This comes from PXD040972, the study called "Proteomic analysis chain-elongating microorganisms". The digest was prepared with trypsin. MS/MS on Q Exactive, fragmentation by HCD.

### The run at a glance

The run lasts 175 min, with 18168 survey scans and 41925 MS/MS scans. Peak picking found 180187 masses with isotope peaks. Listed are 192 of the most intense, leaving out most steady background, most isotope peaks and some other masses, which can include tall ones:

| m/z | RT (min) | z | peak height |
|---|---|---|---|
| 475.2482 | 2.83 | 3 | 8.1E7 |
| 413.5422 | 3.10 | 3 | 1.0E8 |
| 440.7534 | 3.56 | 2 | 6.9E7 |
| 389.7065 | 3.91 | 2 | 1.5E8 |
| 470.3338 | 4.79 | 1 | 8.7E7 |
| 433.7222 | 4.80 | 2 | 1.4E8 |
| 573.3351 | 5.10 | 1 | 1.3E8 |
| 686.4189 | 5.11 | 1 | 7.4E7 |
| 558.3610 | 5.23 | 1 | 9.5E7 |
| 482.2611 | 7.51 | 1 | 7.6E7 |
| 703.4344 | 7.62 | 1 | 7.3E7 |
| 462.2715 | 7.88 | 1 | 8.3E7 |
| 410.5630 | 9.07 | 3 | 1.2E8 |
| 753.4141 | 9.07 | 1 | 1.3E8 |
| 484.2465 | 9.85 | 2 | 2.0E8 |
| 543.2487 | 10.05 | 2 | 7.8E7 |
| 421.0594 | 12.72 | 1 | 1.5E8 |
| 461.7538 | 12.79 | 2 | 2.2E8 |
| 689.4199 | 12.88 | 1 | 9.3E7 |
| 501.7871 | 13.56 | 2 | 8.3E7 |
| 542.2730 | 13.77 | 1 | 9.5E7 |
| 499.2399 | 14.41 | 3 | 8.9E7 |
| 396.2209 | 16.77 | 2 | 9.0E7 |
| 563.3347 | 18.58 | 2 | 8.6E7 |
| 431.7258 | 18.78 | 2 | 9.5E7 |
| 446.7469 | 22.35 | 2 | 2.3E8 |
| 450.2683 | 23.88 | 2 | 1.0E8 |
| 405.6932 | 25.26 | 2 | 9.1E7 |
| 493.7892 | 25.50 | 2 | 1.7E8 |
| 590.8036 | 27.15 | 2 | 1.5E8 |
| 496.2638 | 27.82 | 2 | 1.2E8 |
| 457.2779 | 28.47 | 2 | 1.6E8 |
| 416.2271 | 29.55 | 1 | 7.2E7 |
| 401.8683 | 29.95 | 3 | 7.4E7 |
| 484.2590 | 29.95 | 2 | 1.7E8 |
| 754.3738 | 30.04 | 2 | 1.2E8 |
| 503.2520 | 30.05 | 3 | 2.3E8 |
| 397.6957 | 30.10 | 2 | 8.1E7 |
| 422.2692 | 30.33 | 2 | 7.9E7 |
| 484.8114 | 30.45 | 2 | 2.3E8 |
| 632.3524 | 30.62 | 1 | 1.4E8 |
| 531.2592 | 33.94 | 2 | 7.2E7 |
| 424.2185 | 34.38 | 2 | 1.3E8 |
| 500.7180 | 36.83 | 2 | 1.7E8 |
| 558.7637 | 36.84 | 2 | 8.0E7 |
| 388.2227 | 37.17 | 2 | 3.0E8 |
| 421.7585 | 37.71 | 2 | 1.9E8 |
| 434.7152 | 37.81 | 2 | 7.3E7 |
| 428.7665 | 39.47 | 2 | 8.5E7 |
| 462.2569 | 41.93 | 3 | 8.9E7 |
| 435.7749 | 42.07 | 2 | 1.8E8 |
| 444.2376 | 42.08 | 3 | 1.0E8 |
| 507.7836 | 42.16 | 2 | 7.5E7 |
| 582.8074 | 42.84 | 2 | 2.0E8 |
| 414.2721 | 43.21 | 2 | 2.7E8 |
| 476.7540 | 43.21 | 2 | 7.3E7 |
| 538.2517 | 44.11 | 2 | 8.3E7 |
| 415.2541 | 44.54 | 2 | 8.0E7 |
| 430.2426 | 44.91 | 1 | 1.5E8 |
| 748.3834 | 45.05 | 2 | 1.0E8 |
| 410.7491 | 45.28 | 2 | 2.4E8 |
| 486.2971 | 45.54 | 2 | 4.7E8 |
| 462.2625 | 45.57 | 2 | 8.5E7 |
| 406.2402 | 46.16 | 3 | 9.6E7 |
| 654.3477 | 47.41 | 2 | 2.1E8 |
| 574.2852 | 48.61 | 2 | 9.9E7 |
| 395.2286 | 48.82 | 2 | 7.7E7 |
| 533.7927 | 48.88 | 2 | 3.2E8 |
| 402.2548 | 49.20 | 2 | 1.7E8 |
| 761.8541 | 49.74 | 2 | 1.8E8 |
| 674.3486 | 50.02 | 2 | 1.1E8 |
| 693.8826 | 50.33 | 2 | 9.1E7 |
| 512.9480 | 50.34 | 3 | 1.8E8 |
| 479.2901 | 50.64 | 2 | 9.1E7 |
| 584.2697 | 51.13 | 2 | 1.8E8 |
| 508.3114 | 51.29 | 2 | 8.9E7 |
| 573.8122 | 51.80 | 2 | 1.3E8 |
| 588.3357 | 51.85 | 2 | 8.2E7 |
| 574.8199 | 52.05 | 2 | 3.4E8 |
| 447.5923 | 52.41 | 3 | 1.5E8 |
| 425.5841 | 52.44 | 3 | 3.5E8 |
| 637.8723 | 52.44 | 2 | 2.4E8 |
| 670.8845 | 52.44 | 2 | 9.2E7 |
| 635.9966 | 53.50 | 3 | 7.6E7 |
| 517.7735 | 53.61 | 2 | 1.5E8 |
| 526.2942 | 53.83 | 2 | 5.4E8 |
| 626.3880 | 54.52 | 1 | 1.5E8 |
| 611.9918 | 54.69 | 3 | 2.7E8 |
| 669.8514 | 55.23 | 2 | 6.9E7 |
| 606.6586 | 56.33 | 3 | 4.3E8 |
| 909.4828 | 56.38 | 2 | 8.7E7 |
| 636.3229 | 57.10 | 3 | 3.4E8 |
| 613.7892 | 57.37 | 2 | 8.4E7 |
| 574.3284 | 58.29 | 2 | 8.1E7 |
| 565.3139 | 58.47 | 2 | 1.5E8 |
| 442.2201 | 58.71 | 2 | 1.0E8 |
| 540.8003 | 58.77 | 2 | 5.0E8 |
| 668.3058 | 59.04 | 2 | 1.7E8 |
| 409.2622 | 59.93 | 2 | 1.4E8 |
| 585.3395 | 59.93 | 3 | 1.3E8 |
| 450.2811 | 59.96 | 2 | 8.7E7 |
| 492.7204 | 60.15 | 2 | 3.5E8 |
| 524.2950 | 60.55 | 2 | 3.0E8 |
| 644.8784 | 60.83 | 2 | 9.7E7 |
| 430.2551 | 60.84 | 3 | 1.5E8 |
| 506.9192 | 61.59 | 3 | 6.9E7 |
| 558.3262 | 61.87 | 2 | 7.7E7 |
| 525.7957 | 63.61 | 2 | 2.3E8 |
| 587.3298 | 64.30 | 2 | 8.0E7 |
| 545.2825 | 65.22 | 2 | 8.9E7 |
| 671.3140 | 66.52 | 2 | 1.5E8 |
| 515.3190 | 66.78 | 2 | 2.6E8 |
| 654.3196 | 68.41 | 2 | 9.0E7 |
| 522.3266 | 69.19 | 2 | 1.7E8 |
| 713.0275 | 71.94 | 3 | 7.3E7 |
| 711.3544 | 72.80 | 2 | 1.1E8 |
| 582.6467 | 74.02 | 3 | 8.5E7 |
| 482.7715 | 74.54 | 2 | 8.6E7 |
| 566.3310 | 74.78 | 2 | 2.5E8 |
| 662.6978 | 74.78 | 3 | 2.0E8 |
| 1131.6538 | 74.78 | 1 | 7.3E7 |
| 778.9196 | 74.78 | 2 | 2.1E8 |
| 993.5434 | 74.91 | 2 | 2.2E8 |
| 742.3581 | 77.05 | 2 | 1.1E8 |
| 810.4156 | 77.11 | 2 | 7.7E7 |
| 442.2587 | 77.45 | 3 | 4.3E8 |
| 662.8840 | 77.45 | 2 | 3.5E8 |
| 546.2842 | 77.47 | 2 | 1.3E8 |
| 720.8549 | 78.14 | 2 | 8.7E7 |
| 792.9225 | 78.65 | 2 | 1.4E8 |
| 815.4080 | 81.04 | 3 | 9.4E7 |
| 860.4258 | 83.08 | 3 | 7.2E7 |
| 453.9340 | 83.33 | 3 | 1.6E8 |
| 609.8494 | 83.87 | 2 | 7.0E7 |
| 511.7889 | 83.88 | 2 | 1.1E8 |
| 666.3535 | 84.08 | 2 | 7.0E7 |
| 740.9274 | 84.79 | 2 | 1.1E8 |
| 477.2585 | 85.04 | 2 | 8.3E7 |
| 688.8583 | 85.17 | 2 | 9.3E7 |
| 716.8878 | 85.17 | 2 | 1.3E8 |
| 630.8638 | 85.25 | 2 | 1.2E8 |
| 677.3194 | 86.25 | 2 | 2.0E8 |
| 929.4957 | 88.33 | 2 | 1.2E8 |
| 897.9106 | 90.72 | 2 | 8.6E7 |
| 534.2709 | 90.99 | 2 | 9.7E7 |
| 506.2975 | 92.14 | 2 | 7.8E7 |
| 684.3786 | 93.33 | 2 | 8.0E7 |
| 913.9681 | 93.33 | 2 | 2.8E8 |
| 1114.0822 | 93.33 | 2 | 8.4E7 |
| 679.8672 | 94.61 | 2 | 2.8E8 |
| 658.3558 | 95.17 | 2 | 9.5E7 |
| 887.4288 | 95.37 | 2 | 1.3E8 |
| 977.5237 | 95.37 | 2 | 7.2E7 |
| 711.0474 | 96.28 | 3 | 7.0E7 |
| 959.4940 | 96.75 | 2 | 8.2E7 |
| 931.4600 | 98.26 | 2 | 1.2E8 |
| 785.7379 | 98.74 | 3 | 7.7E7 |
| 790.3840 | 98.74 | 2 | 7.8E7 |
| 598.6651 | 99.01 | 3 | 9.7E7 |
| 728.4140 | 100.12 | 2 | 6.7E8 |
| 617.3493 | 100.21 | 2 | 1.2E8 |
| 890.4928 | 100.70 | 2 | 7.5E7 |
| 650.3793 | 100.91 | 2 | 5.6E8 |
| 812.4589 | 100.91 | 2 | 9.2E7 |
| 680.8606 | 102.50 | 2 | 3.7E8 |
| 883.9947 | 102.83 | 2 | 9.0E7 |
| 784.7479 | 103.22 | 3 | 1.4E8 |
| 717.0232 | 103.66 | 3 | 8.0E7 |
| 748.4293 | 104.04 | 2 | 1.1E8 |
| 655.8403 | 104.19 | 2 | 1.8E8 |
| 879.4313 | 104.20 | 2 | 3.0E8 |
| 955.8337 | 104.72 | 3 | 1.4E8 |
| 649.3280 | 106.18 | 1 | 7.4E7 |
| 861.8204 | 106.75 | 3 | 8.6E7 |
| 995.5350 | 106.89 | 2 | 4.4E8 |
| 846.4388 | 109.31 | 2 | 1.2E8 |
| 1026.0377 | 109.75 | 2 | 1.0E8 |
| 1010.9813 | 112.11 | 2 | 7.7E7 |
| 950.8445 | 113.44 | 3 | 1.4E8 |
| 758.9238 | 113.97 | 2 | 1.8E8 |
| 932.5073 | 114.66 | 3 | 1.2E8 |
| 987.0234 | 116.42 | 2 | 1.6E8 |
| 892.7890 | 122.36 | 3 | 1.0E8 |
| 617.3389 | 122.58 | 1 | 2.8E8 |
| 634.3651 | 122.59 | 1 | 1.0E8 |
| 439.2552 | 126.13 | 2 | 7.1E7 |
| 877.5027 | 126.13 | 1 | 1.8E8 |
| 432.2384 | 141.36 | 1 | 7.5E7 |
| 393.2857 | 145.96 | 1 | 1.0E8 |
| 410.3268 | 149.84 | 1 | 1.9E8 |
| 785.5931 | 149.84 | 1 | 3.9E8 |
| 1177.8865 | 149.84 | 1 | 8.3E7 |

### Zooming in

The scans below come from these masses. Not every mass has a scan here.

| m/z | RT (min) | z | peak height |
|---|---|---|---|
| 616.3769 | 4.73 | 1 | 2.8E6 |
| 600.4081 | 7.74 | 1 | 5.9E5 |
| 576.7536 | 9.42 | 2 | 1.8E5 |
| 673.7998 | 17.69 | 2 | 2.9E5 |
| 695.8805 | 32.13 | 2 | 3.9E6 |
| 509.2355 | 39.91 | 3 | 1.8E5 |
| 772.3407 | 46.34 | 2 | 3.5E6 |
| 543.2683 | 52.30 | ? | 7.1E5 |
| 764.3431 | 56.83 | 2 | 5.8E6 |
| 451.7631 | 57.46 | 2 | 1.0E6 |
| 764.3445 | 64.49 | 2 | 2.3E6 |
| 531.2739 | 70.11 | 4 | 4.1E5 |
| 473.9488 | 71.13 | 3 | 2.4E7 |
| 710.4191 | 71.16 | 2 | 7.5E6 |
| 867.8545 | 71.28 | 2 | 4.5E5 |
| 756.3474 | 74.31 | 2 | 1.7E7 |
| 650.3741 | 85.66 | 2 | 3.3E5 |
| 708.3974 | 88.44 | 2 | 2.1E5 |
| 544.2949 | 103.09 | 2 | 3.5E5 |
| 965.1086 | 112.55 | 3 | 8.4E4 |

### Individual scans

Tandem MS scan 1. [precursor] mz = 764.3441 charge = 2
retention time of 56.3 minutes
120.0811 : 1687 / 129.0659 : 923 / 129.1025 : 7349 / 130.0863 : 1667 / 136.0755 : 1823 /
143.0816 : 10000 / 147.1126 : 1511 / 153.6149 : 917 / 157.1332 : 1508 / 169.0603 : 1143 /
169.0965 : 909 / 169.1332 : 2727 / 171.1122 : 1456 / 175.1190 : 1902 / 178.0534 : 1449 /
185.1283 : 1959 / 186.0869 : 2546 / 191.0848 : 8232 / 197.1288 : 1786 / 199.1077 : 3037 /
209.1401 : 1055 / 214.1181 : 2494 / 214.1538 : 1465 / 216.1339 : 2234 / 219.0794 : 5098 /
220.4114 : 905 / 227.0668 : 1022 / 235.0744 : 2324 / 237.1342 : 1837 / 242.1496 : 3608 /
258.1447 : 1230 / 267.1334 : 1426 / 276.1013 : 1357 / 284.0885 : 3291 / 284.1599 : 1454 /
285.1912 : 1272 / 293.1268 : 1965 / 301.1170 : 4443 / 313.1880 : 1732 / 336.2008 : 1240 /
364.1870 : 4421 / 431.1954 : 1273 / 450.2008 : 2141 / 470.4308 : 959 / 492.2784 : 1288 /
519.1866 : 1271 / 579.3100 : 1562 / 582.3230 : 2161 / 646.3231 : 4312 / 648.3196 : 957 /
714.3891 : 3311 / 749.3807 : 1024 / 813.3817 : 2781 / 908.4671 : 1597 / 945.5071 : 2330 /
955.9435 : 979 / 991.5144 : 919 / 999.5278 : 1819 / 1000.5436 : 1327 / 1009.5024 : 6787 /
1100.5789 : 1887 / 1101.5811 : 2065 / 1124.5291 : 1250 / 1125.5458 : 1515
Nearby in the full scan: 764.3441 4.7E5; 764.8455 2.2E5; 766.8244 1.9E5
Peak identities: 191.0848 a2; 1009.5024 y9; 219.0794 b2; 364.1870 y3; 646.3231 internal PVSM[+15.9949]SK; 813.3817 y7; 945.5071 y9-CH4SO; 450.2008 internal SM[+15.9949]SK; 313.1880 internal SKP; 120.0811 F immonium; 579.3100 y5; 284.1599 internal PVS; 267.1334 y2; 276.1013 b3; 492.2784 y4; 431.1954 internal PVSM[+15.9949]; 519.1866 b5; 1124.5291 y10; 749.3807 y7-CH4SO
Suggested sequence: SMGQDPVSM[+15.9949]SKPTF - 0.99

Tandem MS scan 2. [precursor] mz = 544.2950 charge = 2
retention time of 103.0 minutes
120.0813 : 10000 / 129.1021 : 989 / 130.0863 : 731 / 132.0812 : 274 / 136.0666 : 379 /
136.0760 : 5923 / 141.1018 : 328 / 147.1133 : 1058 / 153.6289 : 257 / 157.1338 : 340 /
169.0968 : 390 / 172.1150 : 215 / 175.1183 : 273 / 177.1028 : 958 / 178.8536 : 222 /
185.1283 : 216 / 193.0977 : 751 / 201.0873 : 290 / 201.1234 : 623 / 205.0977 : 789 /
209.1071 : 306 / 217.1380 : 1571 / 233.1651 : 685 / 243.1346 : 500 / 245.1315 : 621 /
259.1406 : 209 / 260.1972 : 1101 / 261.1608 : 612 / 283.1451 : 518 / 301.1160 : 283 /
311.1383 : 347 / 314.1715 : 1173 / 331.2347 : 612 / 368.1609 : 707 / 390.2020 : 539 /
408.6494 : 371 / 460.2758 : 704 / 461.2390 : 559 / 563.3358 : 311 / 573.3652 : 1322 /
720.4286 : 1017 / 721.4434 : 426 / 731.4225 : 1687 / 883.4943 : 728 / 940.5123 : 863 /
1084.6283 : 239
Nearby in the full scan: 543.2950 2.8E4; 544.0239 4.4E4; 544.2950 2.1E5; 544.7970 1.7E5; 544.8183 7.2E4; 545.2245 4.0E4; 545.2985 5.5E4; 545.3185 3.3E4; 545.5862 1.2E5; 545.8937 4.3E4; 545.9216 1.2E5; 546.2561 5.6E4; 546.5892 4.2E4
Peak identities: 120.0813 F immonium; 136.0760 Y immonium; 573.3652 y5; 314.1715 internal LEA; 260.1972 y2; 147.1133 y1; 720.4286 y6; 129.1021 y1-H2O; 177.1028 a2; 940.5123 y8; 205.0977 b2; 130.0863 y1-NH3; 883.4943 y7; 368.1609 b3; 460.2758 y4; 233.1651 internal FL-CO; 331.2347 y3; 261.1608 internal FL; 461.2390 internal FLEA; 390.2020 internal FLE; 283.1451 internal YF-CO; 243.1346 internal LE; 311.1383 internal YF; 157.1338 internal AL-CO; 201.0873 internal EA; 185.1283 internal AL
Suggested sequence: FGYFLEALK - 0.99

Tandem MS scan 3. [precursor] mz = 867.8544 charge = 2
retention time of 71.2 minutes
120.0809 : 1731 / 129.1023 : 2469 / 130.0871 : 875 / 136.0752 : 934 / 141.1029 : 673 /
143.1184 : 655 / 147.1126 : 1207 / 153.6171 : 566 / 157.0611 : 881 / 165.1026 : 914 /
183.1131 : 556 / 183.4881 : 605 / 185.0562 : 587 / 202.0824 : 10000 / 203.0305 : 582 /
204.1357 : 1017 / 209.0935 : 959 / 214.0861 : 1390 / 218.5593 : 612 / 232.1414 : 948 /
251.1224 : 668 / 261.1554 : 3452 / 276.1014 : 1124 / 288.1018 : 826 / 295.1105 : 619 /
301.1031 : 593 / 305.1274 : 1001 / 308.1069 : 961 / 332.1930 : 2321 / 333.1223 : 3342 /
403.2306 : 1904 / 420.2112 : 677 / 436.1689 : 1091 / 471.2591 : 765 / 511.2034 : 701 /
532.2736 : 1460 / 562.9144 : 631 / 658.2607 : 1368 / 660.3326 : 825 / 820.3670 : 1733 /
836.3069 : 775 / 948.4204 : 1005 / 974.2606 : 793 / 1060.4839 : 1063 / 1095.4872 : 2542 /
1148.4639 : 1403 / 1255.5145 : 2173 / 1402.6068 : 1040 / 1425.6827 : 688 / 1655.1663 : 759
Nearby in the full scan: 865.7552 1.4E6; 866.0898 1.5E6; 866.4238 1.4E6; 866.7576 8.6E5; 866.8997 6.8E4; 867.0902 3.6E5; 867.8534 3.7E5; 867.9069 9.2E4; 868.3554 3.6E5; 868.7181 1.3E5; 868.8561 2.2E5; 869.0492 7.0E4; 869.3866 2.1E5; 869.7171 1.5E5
Peak identities: 202.0824 b2; 261.1554 y3; 333.1223 b3; 1095.4872 y10; 129.1023 y1-H2O; 332.1930 y4; 1255.5145 y11; 403.2306 y5; 820.3670 y8; 120.0809 F immonium; 532.2736 y6; 147.1126 y1; 204.1357 y2; 948.4204 y9; 305.1274 a3; 308.1069 internal FC[+57.0215]; 130.0871 y1-NH3; 660.3326 y7; 185.0562 b2-NH3
Suggested sequence: SNMFC[+57.0215]FQC[+57.0215]QEAAGGK - 0.99

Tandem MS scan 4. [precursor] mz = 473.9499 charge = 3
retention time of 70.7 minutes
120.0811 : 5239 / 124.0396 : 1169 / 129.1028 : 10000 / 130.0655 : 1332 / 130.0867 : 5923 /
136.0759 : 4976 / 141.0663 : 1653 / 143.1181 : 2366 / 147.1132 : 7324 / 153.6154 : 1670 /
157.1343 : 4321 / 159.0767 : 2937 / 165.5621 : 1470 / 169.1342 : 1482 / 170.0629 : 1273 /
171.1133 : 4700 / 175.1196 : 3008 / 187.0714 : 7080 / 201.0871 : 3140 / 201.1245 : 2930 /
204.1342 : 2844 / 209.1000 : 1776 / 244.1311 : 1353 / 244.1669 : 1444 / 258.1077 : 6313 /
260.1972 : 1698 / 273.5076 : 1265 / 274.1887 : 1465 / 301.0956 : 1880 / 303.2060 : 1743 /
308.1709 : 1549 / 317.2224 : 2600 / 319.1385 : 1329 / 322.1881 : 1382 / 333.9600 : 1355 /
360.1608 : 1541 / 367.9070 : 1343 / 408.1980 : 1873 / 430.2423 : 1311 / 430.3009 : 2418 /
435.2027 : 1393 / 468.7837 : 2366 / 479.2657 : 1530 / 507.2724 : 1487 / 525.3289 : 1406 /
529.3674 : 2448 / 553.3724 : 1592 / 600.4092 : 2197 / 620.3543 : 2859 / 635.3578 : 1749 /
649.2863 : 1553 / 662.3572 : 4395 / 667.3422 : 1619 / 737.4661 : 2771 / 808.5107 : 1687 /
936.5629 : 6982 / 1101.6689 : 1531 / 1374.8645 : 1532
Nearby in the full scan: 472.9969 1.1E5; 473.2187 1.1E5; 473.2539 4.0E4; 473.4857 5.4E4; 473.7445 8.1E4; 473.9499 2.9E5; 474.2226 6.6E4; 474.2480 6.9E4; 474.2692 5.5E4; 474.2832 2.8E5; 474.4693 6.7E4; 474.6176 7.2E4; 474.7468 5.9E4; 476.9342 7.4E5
Peak identities: 129.1028 y1-H2O; 147.1132 y1; 936.5629 y10; 258.1077 internal GEA; 130.0867 y1-NH3; 171.1133 b2; 737.4661 y7; 317.2224 y3; 529.3674 y5; 430.3009 y4; 143.1181 a2; 468.7837 y10^2; 600.4092 y6; 260.1972 y2; 808.5107 y8; 308.1709 internal HAV; 525.3289 y11^2
Suggested sequence: IGEAIGAAHAVIGLK - 0.99

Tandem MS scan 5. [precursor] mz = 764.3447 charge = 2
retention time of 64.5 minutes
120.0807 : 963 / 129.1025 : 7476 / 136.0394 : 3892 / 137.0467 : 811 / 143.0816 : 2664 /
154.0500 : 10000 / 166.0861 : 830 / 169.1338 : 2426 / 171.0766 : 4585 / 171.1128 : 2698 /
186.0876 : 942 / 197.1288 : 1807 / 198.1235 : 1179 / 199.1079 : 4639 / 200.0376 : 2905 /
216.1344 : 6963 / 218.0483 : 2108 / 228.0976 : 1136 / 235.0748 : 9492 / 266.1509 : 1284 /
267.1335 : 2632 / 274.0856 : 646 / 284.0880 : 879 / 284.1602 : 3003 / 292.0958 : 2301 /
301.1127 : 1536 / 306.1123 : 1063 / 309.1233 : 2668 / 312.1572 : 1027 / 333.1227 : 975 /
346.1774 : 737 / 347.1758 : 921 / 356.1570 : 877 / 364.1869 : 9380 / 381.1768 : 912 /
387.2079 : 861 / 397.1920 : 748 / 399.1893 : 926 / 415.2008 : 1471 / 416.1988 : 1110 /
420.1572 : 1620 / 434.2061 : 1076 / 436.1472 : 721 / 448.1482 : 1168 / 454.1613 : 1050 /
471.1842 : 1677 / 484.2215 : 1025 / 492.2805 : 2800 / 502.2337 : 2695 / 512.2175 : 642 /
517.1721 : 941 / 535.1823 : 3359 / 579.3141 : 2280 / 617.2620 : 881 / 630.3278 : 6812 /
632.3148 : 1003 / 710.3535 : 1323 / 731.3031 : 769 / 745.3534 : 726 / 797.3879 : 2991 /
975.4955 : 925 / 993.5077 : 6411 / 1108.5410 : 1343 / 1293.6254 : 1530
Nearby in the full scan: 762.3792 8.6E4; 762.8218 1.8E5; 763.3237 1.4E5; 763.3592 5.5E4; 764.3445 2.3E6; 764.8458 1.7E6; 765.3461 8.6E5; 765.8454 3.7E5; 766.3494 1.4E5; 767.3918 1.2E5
The same precursor as scan 1, but 8 min later. A modification may sit on another residue here, which would move the fragments between the two sites. Shared peaks include that scan's y2, y3, y4 and y5.
Peak identities: 235.0748 b2; 364.1869 y3; 630.3278 internal PVSMSK; 993.5077 y9; 171.0766 b2-CH4SO; 535.1823 b5; 284.1602 internal PVS; 797.3879 y7; 492.2805 y4; 502.2337 internal PVSMS; 267.1335 y2; 292.0958 b3; 579.3141 y5; 471.1842 b5-CH4SO; 420.1572 b4; 301.1127 internal GQD; 1293.6254 y12; 415.2008 internal PVSM; 1108.5410 y10; 710.3535 y6; 266.1509 internal PVS-H2O; 448.1482 internal M[+15.9949]GQD; 228.0976 b3-CH4SO; 434.2061 internal SMSK; 306.1123 internal SMS; 312.1572 internal DPV; 333.1227 internal M[+15.9949]GQ; 120.0807 F immonium; 517.1721 b5-H2O; 399.1893 internal DPVS; 975.4955 y9-H2O; 347.1758 internal MSK; 356.1570 b4-CH4SO; 166.0861 y1; 731.3031 b7; 346.1774 y3-H2O; 274.0856 b3-H2O
Suggested sequence: SM[+15.9949]GQDPVSMSKPTF - 0.99

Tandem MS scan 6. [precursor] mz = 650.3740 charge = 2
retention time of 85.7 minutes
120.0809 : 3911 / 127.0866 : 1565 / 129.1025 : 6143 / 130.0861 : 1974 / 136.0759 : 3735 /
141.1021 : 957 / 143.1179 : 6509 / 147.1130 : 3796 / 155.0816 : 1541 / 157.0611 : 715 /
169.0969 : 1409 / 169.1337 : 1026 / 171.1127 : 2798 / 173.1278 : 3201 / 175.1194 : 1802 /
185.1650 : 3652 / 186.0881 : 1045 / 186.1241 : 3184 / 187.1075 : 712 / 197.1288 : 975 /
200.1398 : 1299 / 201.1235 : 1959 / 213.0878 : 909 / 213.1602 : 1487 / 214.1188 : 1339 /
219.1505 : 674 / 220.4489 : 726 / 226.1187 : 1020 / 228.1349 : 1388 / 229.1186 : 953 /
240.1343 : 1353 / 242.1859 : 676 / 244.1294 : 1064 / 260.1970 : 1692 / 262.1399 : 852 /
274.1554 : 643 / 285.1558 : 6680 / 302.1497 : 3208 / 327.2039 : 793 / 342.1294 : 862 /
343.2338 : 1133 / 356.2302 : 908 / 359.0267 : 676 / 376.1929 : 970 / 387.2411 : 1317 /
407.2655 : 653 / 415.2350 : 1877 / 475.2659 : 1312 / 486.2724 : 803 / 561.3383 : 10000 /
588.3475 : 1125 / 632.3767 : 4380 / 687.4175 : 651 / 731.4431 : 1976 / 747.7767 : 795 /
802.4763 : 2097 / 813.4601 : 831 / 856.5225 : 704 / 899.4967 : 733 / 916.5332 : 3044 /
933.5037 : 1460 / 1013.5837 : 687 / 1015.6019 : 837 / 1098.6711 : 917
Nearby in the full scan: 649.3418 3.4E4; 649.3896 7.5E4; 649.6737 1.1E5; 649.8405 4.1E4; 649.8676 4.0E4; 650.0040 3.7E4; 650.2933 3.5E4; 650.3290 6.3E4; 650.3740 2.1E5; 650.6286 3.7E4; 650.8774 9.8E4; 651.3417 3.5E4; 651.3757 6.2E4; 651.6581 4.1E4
Peak identities: 561.3383 y5; 285.1558 b3; 143.1179 a2; 129.1025 y1-H2O; 632.3767 y6; 120.0809 F immonium; 147.1130 y1; 302.1497 internal PGF; 186.1241 internal NV-CO; 916.5332 y9; 171.1127 b2; 802.4763 y8; 731.4431 y7; 130.0861 y1-NH3; 415.2350 internal PGFI; 260.1970 y2; 127.0866 internal PG-CO; 155.0816 internal PG; 169.0969 internal AP; 228.1349 internal IN; 214.1188 internal NV; 200.1398 internal IN-CO; 186.0881 internal NA; 226.1187 internal APG; 141.1021 internal AP-CO; 1015.6019 y10; 327.2039 internal INV; 899.4967 y9-NH3; 242.1859 y2-H2O; 407.2655 y3
Suggested sequence: GINVNAVAPGFIK - 0.99

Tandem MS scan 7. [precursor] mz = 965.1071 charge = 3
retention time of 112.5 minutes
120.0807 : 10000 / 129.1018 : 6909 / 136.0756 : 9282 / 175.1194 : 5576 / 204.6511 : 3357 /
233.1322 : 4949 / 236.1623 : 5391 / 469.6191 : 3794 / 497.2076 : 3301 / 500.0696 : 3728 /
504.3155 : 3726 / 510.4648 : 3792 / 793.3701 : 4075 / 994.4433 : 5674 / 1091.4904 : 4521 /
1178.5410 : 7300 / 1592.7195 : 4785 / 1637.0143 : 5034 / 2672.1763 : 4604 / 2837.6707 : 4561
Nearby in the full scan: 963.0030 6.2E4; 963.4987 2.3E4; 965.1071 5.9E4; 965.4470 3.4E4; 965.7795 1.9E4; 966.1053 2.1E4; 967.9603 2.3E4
Peak identities: 136.0756 Y immonium; 1178.5410 y10; 994.4433 y8; 175.1194 y1; 1091.4904 y9; 793.3701 y6
Suggested sequence: VM[+15.9949]YKEDIDIIEDAYSPSNLMQMDR as its M+1 isotope - 0.60

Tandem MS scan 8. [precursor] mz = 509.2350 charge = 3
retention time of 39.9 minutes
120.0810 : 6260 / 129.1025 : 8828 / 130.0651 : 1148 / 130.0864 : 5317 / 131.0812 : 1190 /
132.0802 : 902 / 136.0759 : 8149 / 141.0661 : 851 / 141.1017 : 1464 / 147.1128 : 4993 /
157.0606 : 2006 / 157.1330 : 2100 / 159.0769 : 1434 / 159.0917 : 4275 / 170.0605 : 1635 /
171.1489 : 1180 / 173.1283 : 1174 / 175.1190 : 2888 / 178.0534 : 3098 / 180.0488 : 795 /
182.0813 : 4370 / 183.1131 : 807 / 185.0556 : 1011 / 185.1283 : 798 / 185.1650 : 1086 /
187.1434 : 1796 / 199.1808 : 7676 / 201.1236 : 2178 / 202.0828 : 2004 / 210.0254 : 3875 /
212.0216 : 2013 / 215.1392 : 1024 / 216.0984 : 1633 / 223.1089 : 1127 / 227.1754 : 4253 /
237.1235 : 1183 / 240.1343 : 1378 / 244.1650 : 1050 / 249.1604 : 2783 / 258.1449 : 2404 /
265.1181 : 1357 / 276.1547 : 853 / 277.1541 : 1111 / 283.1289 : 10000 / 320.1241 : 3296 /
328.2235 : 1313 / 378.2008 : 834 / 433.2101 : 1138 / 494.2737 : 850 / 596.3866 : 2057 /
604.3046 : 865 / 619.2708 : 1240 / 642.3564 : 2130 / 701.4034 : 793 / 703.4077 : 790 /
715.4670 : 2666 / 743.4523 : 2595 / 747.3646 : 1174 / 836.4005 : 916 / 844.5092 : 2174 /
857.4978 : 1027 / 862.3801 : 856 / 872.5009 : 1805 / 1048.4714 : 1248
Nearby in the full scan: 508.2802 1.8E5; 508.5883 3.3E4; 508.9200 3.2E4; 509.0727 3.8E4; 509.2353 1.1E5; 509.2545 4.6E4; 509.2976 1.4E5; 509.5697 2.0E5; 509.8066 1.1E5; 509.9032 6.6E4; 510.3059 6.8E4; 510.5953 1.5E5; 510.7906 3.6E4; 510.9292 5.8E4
Peak identities: 129.1025 y1-H2O; 136.0759 Y immonium; 130.0864 y1-NH3; 147.1128 y1; 159.0917 W immonium; 258.1449 y2-H2O; 202.0828 b2; 1048.4714 y8; 619.2708 y5; 747.3646 y6; 185.0556 b2-NH3; 276.1547 y2
Suggested sequence: SNYLWDKNDNEK - 0.98

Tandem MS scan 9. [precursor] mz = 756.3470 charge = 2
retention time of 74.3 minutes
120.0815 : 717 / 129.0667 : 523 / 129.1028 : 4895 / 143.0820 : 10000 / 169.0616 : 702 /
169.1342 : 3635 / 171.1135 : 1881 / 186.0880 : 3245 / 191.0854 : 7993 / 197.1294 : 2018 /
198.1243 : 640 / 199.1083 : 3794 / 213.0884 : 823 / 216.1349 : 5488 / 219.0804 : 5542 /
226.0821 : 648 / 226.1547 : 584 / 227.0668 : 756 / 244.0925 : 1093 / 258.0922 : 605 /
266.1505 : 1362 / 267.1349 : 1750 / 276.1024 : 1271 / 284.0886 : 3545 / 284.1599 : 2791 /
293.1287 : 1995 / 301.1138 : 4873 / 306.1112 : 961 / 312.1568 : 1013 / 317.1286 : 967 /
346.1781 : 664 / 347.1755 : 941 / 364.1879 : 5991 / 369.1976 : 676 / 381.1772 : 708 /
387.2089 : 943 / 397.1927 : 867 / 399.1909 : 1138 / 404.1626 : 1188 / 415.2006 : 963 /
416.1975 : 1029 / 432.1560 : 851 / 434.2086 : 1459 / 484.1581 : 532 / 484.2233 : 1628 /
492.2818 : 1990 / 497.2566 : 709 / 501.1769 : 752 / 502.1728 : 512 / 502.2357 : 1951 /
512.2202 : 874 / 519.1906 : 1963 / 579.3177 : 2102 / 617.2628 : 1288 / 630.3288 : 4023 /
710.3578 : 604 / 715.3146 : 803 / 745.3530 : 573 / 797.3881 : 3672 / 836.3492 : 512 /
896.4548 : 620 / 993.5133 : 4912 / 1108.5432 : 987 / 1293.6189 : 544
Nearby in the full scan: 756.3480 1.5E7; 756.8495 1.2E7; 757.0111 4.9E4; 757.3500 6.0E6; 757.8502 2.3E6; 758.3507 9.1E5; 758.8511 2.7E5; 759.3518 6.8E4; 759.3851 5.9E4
Against scan 1, this peptide measures about 15.99 Da lighter. Shared peaks include scan 1's b2, b3, b5, y2, y3, y4 and y5. Shifted by that mass: that scan's y7 to 797.3881, y9 to 993.5133, y10 to 1108.5432.
Peak identities: 191.0854 a2; 364.1879 y3; 219.0804 b2; 993.5133 y9; 301.1138 internal GQD; 630.3288 internal PVSMSK; 797.3881 y7; 284.1599 internal PVS; 579.3177 y5; 492.2818 y4; 519.1906 b5; 502.2357 internal PVSMS; 267.1349 y2; 434.2086 internal SMSK; 266.1505 internal PVS-H2O; 276.1024 b3; 404.1626 b4; 399.1909 y7^2; 312.1568 internal DPV; 1108.5432 y10; 317.1286 internal MGQ; 415.2006 internal PVSM; 306.1112 internal SMS; 347.1755 internal MSK; 432.1560 internal MGQD; 715.3146 b7; 501.1769 b5-H2O; 120.0815 F immonium; 497.2566 y9^2; 346.1781 y3-H2O; 896.4548 y8; 258.0922 b3-H2O; 710.3578 y6; 1293.6189 y12
Suggested sequence: SMGQDPVSMSKPTF - 0.99

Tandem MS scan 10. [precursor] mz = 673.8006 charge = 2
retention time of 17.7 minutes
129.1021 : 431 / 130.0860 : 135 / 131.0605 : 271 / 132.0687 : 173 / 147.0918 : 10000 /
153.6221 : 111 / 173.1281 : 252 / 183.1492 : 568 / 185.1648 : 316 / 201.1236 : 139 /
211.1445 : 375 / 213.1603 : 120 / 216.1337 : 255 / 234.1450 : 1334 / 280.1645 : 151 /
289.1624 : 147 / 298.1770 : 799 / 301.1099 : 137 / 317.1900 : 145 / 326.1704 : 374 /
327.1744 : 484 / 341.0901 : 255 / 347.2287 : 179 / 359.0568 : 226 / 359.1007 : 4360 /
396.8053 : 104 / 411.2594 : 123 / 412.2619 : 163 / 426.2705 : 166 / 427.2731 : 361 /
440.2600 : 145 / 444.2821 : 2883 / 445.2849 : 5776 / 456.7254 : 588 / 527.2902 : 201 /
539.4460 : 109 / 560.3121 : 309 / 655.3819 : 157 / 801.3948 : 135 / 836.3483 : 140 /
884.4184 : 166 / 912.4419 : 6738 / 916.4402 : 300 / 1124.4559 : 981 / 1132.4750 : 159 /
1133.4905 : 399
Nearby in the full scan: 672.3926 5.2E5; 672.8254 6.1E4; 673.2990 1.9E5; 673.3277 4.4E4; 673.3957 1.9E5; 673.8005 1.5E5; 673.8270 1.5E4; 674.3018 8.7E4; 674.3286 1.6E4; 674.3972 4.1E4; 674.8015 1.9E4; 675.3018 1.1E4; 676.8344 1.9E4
Peak identities: none
Suggested sequence: no reliable match

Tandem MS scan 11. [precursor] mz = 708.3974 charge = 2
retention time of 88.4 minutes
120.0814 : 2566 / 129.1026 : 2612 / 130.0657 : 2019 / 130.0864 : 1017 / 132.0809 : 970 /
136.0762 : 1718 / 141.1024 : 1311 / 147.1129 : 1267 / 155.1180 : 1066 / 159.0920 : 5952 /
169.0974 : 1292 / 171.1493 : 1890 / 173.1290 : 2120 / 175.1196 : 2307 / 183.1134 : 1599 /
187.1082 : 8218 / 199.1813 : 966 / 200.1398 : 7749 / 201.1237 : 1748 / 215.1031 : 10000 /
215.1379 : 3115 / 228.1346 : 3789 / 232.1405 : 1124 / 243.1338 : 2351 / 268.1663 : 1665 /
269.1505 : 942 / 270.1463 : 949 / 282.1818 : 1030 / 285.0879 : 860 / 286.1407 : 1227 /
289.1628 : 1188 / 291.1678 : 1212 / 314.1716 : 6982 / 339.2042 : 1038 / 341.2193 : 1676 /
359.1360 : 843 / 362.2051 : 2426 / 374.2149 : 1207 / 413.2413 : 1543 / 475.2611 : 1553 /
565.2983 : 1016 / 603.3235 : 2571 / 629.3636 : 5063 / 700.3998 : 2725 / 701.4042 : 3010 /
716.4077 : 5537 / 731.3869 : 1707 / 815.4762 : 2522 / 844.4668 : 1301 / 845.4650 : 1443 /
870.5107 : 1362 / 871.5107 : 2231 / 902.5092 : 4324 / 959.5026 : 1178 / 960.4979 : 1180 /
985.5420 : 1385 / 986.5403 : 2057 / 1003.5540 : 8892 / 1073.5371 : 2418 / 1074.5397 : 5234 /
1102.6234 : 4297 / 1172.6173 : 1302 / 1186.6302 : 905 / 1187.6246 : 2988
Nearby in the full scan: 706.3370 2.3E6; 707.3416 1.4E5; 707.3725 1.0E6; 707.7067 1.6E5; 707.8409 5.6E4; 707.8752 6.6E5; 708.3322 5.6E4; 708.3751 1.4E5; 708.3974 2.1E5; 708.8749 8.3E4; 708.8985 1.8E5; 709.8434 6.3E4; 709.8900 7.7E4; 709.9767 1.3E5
Peak identities: 215.1031 b2; 1003.5540 y10; 187.1082 a2; 314.1716 b3; 716.4077 y7; 902.5092 y9; 1102.6234 y11; 603.3235 y6; 815.4762 y8; 175.1196 y1; 173.1290 internal VT-CO; 201.1237 internal VT; 341.2193 internal VLQ; 183.1134 internal VT-H2O; 475.2611 y5; 413.2413 b4; 985.5420 y10-H2O; 374.2149 y4; 232.1405 y2
Suggested sequence: DVVVTSVLQTAAGR - 0.99

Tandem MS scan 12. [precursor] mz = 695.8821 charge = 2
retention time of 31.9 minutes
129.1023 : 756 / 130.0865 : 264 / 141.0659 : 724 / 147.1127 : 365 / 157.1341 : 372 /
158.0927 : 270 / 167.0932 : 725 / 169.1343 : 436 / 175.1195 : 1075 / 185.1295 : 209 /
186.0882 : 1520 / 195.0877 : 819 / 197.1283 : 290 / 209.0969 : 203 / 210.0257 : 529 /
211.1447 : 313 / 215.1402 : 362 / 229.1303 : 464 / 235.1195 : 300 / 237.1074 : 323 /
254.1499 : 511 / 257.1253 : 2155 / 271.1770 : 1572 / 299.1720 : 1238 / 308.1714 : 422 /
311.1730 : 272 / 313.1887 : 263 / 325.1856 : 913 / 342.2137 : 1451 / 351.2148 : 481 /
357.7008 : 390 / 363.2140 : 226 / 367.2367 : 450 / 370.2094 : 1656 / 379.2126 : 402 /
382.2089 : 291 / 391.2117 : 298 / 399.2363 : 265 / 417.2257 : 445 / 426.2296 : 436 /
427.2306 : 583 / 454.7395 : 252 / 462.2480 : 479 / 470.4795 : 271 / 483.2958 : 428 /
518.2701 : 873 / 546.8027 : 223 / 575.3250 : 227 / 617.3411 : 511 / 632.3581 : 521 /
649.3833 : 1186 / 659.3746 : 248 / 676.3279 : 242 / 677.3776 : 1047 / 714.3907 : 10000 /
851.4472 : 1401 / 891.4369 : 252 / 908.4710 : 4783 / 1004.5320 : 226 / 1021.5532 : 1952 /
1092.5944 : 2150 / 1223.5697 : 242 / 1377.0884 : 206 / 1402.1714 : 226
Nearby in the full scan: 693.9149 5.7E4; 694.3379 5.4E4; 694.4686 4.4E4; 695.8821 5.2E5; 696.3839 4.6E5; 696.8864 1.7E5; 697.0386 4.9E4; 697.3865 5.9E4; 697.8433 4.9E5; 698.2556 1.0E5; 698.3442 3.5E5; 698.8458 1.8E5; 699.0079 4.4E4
Peak identities: 714.3907 y8; 908.4710 y10; 1092.5944 y12; 1021.5532 y11; 370.2094 b5; 271.1770 a4; 186.0882 b3; 342.2137 a5; 851.4472 y9; 299.1720 b4; 649.3833 a8; 175.1195 y1; 677.3776 b8; 325.1856 internal PVGA; 518.2701 y6; 195.0877 internal GH; 167.0932 internal GH-CO; 254.1499 internal PVG; 617.3411 y7; 229.1303 y2-NH3; 417.2257 y9-H2O^2; 169.1343 internal PV-CO; 426.2296 y9^2; 483.2958 b6; 308.1714 internal LGH; 379.2126 internal ALGH; 357.7008 y8^2; 157.1341 internal AI-CO; 235.1195 internal HP; 391.2117 internal GHPV; 197.1283 internal PV; 158.0927 a3; 313.1887 internal GAIA; 454.7395 y10^2; 1004.5320 y11-NH3; 546.8027 y12^2; 185.1295 internal AI
Suggested sequence: GGAIALGHPVGASGAR - 0.99

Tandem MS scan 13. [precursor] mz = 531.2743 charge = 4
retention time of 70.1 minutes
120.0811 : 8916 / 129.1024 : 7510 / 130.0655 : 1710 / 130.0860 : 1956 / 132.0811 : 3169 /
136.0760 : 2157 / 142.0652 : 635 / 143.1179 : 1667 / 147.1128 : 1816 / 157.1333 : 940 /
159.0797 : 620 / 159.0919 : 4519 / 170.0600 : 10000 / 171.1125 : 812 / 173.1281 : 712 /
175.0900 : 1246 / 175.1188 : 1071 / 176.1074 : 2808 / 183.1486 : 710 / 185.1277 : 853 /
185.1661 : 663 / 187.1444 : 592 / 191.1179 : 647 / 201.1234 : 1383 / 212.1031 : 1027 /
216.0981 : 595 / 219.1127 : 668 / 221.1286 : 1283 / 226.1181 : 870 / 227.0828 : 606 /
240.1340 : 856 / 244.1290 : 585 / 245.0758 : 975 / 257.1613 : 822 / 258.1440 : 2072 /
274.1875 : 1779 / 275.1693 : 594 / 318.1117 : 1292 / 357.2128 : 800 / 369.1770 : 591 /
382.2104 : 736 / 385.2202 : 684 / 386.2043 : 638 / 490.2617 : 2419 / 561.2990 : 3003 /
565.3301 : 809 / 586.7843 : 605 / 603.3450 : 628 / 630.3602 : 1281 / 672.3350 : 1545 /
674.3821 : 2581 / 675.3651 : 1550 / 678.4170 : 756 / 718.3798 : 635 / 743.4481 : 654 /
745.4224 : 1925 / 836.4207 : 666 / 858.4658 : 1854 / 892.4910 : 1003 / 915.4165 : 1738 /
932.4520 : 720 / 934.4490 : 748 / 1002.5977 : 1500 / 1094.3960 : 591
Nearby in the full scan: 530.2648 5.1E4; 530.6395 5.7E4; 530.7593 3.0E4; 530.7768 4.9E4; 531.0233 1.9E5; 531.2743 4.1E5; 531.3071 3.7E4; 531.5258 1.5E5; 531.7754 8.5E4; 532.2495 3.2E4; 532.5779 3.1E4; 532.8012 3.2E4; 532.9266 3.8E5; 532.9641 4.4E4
Peak identities: 120.0811 F immonium; 129.1024 y1-H2O; 159.0919 W immonium; 561.2990 y5; 674.3821 y6; 490.2617 y4; 258.1440 y2-NH3; 130.0860 y1-NH3; 745.4224 y7; 147.1128 y1; 892.4910 y8; 257.1613 y2-H2O; 385.2202 y3-H2O; 386.2043 y3-NH3; 275.1693 y2
Suggested sequence: WGITREDQDKFALASQQK as its M+1 isotope - 0.90

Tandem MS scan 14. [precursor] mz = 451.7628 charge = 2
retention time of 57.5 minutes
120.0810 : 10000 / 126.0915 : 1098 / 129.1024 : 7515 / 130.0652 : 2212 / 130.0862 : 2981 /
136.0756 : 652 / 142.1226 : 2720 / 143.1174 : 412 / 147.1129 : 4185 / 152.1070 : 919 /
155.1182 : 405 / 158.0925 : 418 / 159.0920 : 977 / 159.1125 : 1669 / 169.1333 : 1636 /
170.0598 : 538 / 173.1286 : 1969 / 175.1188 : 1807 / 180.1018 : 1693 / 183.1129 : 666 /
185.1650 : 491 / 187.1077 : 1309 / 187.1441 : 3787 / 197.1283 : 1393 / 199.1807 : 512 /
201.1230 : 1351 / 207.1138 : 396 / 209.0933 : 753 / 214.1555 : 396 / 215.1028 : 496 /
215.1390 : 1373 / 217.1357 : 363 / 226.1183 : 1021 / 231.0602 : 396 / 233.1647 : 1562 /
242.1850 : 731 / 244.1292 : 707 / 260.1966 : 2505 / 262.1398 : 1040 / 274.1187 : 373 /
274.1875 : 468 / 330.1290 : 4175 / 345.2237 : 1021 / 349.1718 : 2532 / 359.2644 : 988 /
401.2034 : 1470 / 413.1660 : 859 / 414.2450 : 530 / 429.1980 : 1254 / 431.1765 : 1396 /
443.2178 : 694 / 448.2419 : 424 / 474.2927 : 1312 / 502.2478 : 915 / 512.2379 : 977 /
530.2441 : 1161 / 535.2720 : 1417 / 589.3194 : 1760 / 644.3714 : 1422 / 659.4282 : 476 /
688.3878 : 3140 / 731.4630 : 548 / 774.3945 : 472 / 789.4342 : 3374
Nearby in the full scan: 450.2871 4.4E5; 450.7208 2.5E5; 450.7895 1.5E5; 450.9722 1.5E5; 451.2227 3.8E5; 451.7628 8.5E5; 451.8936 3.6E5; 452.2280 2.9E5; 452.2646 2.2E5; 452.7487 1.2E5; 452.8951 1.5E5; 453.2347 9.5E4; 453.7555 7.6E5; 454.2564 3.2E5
Peak identities: 129.1024 y1-H2O; 147.1129 y1; 330.1290 internal VDD; 187.1441 a2; 789.4342 y7; 688.3878 y6; 130.0862 y1-NH3; 260.1966 y2; 589.3194 y5; 431.1765 internal TVDD; 197.1283 b2-H2O; 215.1390 b2; 474.2927 y4; 429.1980 internal VDDV; 359.2644 y3; 242.1850 y2-H2O
Suggested sequence: ITVDDVIK - 0.99

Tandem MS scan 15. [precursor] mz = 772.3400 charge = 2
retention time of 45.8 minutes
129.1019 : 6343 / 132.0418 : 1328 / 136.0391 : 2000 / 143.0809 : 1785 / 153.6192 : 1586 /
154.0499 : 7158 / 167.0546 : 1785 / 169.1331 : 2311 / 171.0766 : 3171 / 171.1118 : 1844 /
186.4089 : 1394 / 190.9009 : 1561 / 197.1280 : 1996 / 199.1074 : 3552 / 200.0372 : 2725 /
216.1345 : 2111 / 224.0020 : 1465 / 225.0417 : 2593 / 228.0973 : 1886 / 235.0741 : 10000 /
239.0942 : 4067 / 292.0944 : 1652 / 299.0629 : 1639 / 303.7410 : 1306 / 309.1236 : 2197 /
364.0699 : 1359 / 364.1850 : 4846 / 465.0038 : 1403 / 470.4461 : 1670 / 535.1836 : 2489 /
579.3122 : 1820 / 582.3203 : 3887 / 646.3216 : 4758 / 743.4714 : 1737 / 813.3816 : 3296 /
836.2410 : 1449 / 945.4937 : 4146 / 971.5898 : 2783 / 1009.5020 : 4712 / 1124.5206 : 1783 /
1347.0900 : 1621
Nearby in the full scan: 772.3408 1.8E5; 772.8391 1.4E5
Relative to scan 5, this peptide measures about 15.99 Da heavier. The peaks in common include that scan's b2, b3, b5, y3 and y5. Shifted by that mass: that scan's y7 to 813.3816, y9 to 1009.5020, y10 to 1124.5206.
Peak identities: 235.0741 b2; 364.1850 y3; 646.3216 internal PVSM[+15.9949]SK; 1009.5020 y9; 813.3816 y7; 171.0766 b2-CH4SO; 535.1836 b5; 228.0973 b3-CH4SO; 579.3122 y5; 1124.5206 y10; 292.0944 b3
Suggested sequence: SM[+15.9949]GQDPVSM[+15.9949]SKPTF - 0.99

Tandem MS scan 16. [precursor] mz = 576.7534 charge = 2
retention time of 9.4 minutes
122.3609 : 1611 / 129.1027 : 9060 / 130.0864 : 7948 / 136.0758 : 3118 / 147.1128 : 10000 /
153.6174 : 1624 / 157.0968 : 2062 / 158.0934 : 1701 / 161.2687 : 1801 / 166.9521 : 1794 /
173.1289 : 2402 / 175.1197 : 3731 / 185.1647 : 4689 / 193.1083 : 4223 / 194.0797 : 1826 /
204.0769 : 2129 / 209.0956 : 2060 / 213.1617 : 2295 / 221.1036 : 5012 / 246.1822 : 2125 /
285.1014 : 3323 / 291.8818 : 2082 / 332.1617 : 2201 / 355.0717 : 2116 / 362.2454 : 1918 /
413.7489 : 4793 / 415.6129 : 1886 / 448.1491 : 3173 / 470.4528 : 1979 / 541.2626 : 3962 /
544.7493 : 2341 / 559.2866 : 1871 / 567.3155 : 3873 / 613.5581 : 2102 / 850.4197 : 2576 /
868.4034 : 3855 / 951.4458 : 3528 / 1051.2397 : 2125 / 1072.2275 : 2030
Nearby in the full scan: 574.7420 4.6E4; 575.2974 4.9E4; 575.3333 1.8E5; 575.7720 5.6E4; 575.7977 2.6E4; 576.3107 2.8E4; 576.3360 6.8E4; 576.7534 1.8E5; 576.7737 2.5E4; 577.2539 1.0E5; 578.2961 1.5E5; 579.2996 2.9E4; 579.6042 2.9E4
Peak identities: 147.1128 y1; 129.1027 y1-H2O; 130.0864 y1-NH3; 221.1036 b2-CH4SO; 567.3155 y5; 868.4034 y8; 951.4458 y9-CH4SO; 285.1014 b2; 136.0758 Y immonium; 246.1822 y2
Suggested sequence: HM[+15.9949]GEDGYTVK - 0.80

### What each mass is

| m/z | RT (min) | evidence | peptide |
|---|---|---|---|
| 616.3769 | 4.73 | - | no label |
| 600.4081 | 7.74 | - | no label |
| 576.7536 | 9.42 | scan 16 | HM[+15.9949]GEDGYTVK (uncertain) |
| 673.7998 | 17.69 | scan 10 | no label |
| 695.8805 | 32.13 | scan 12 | GGAIALGHPVGASGAR |
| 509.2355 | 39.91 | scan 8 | SNYLWDKNDNEK |
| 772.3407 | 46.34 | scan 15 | SM[+15.9949]GQDPVSM[+15.9949]SKPTF |
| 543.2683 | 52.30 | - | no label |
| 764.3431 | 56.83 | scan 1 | SMGQDPVSM[+15.9949]SKPTF |
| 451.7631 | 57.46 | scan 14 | ITVDDVIK |
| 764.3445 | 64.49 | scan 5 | SM[+15.9949]GQDPVSMSKPTF |
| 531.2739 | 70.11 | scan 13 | WGITREDQDKFALASQQK as its M+1 isotope |
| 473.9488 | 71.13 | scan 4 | IGEAIGAAHAVIGLK |
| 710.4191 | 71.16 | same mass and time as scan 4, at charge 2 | IGEAIGAAHAVIGLK |
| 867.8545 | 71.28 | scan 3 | SNMFC[+57.0215]FQC[+57.0215]QEAAGGK |
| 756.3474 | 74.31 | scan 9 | SMGQDPVSMSKPTF |
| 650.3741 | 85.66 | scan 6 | GINVNAVAPGFIK |
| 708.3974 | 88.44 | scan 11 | DVVVTSVLQTAAGR |
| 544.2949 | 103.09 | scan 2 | FGYFLEALK |
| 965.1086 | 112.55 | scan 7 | VM[+15.9949]YKEDIDIIEDAYSPSNLMQMDR as its M+1 isotope (uncertain) |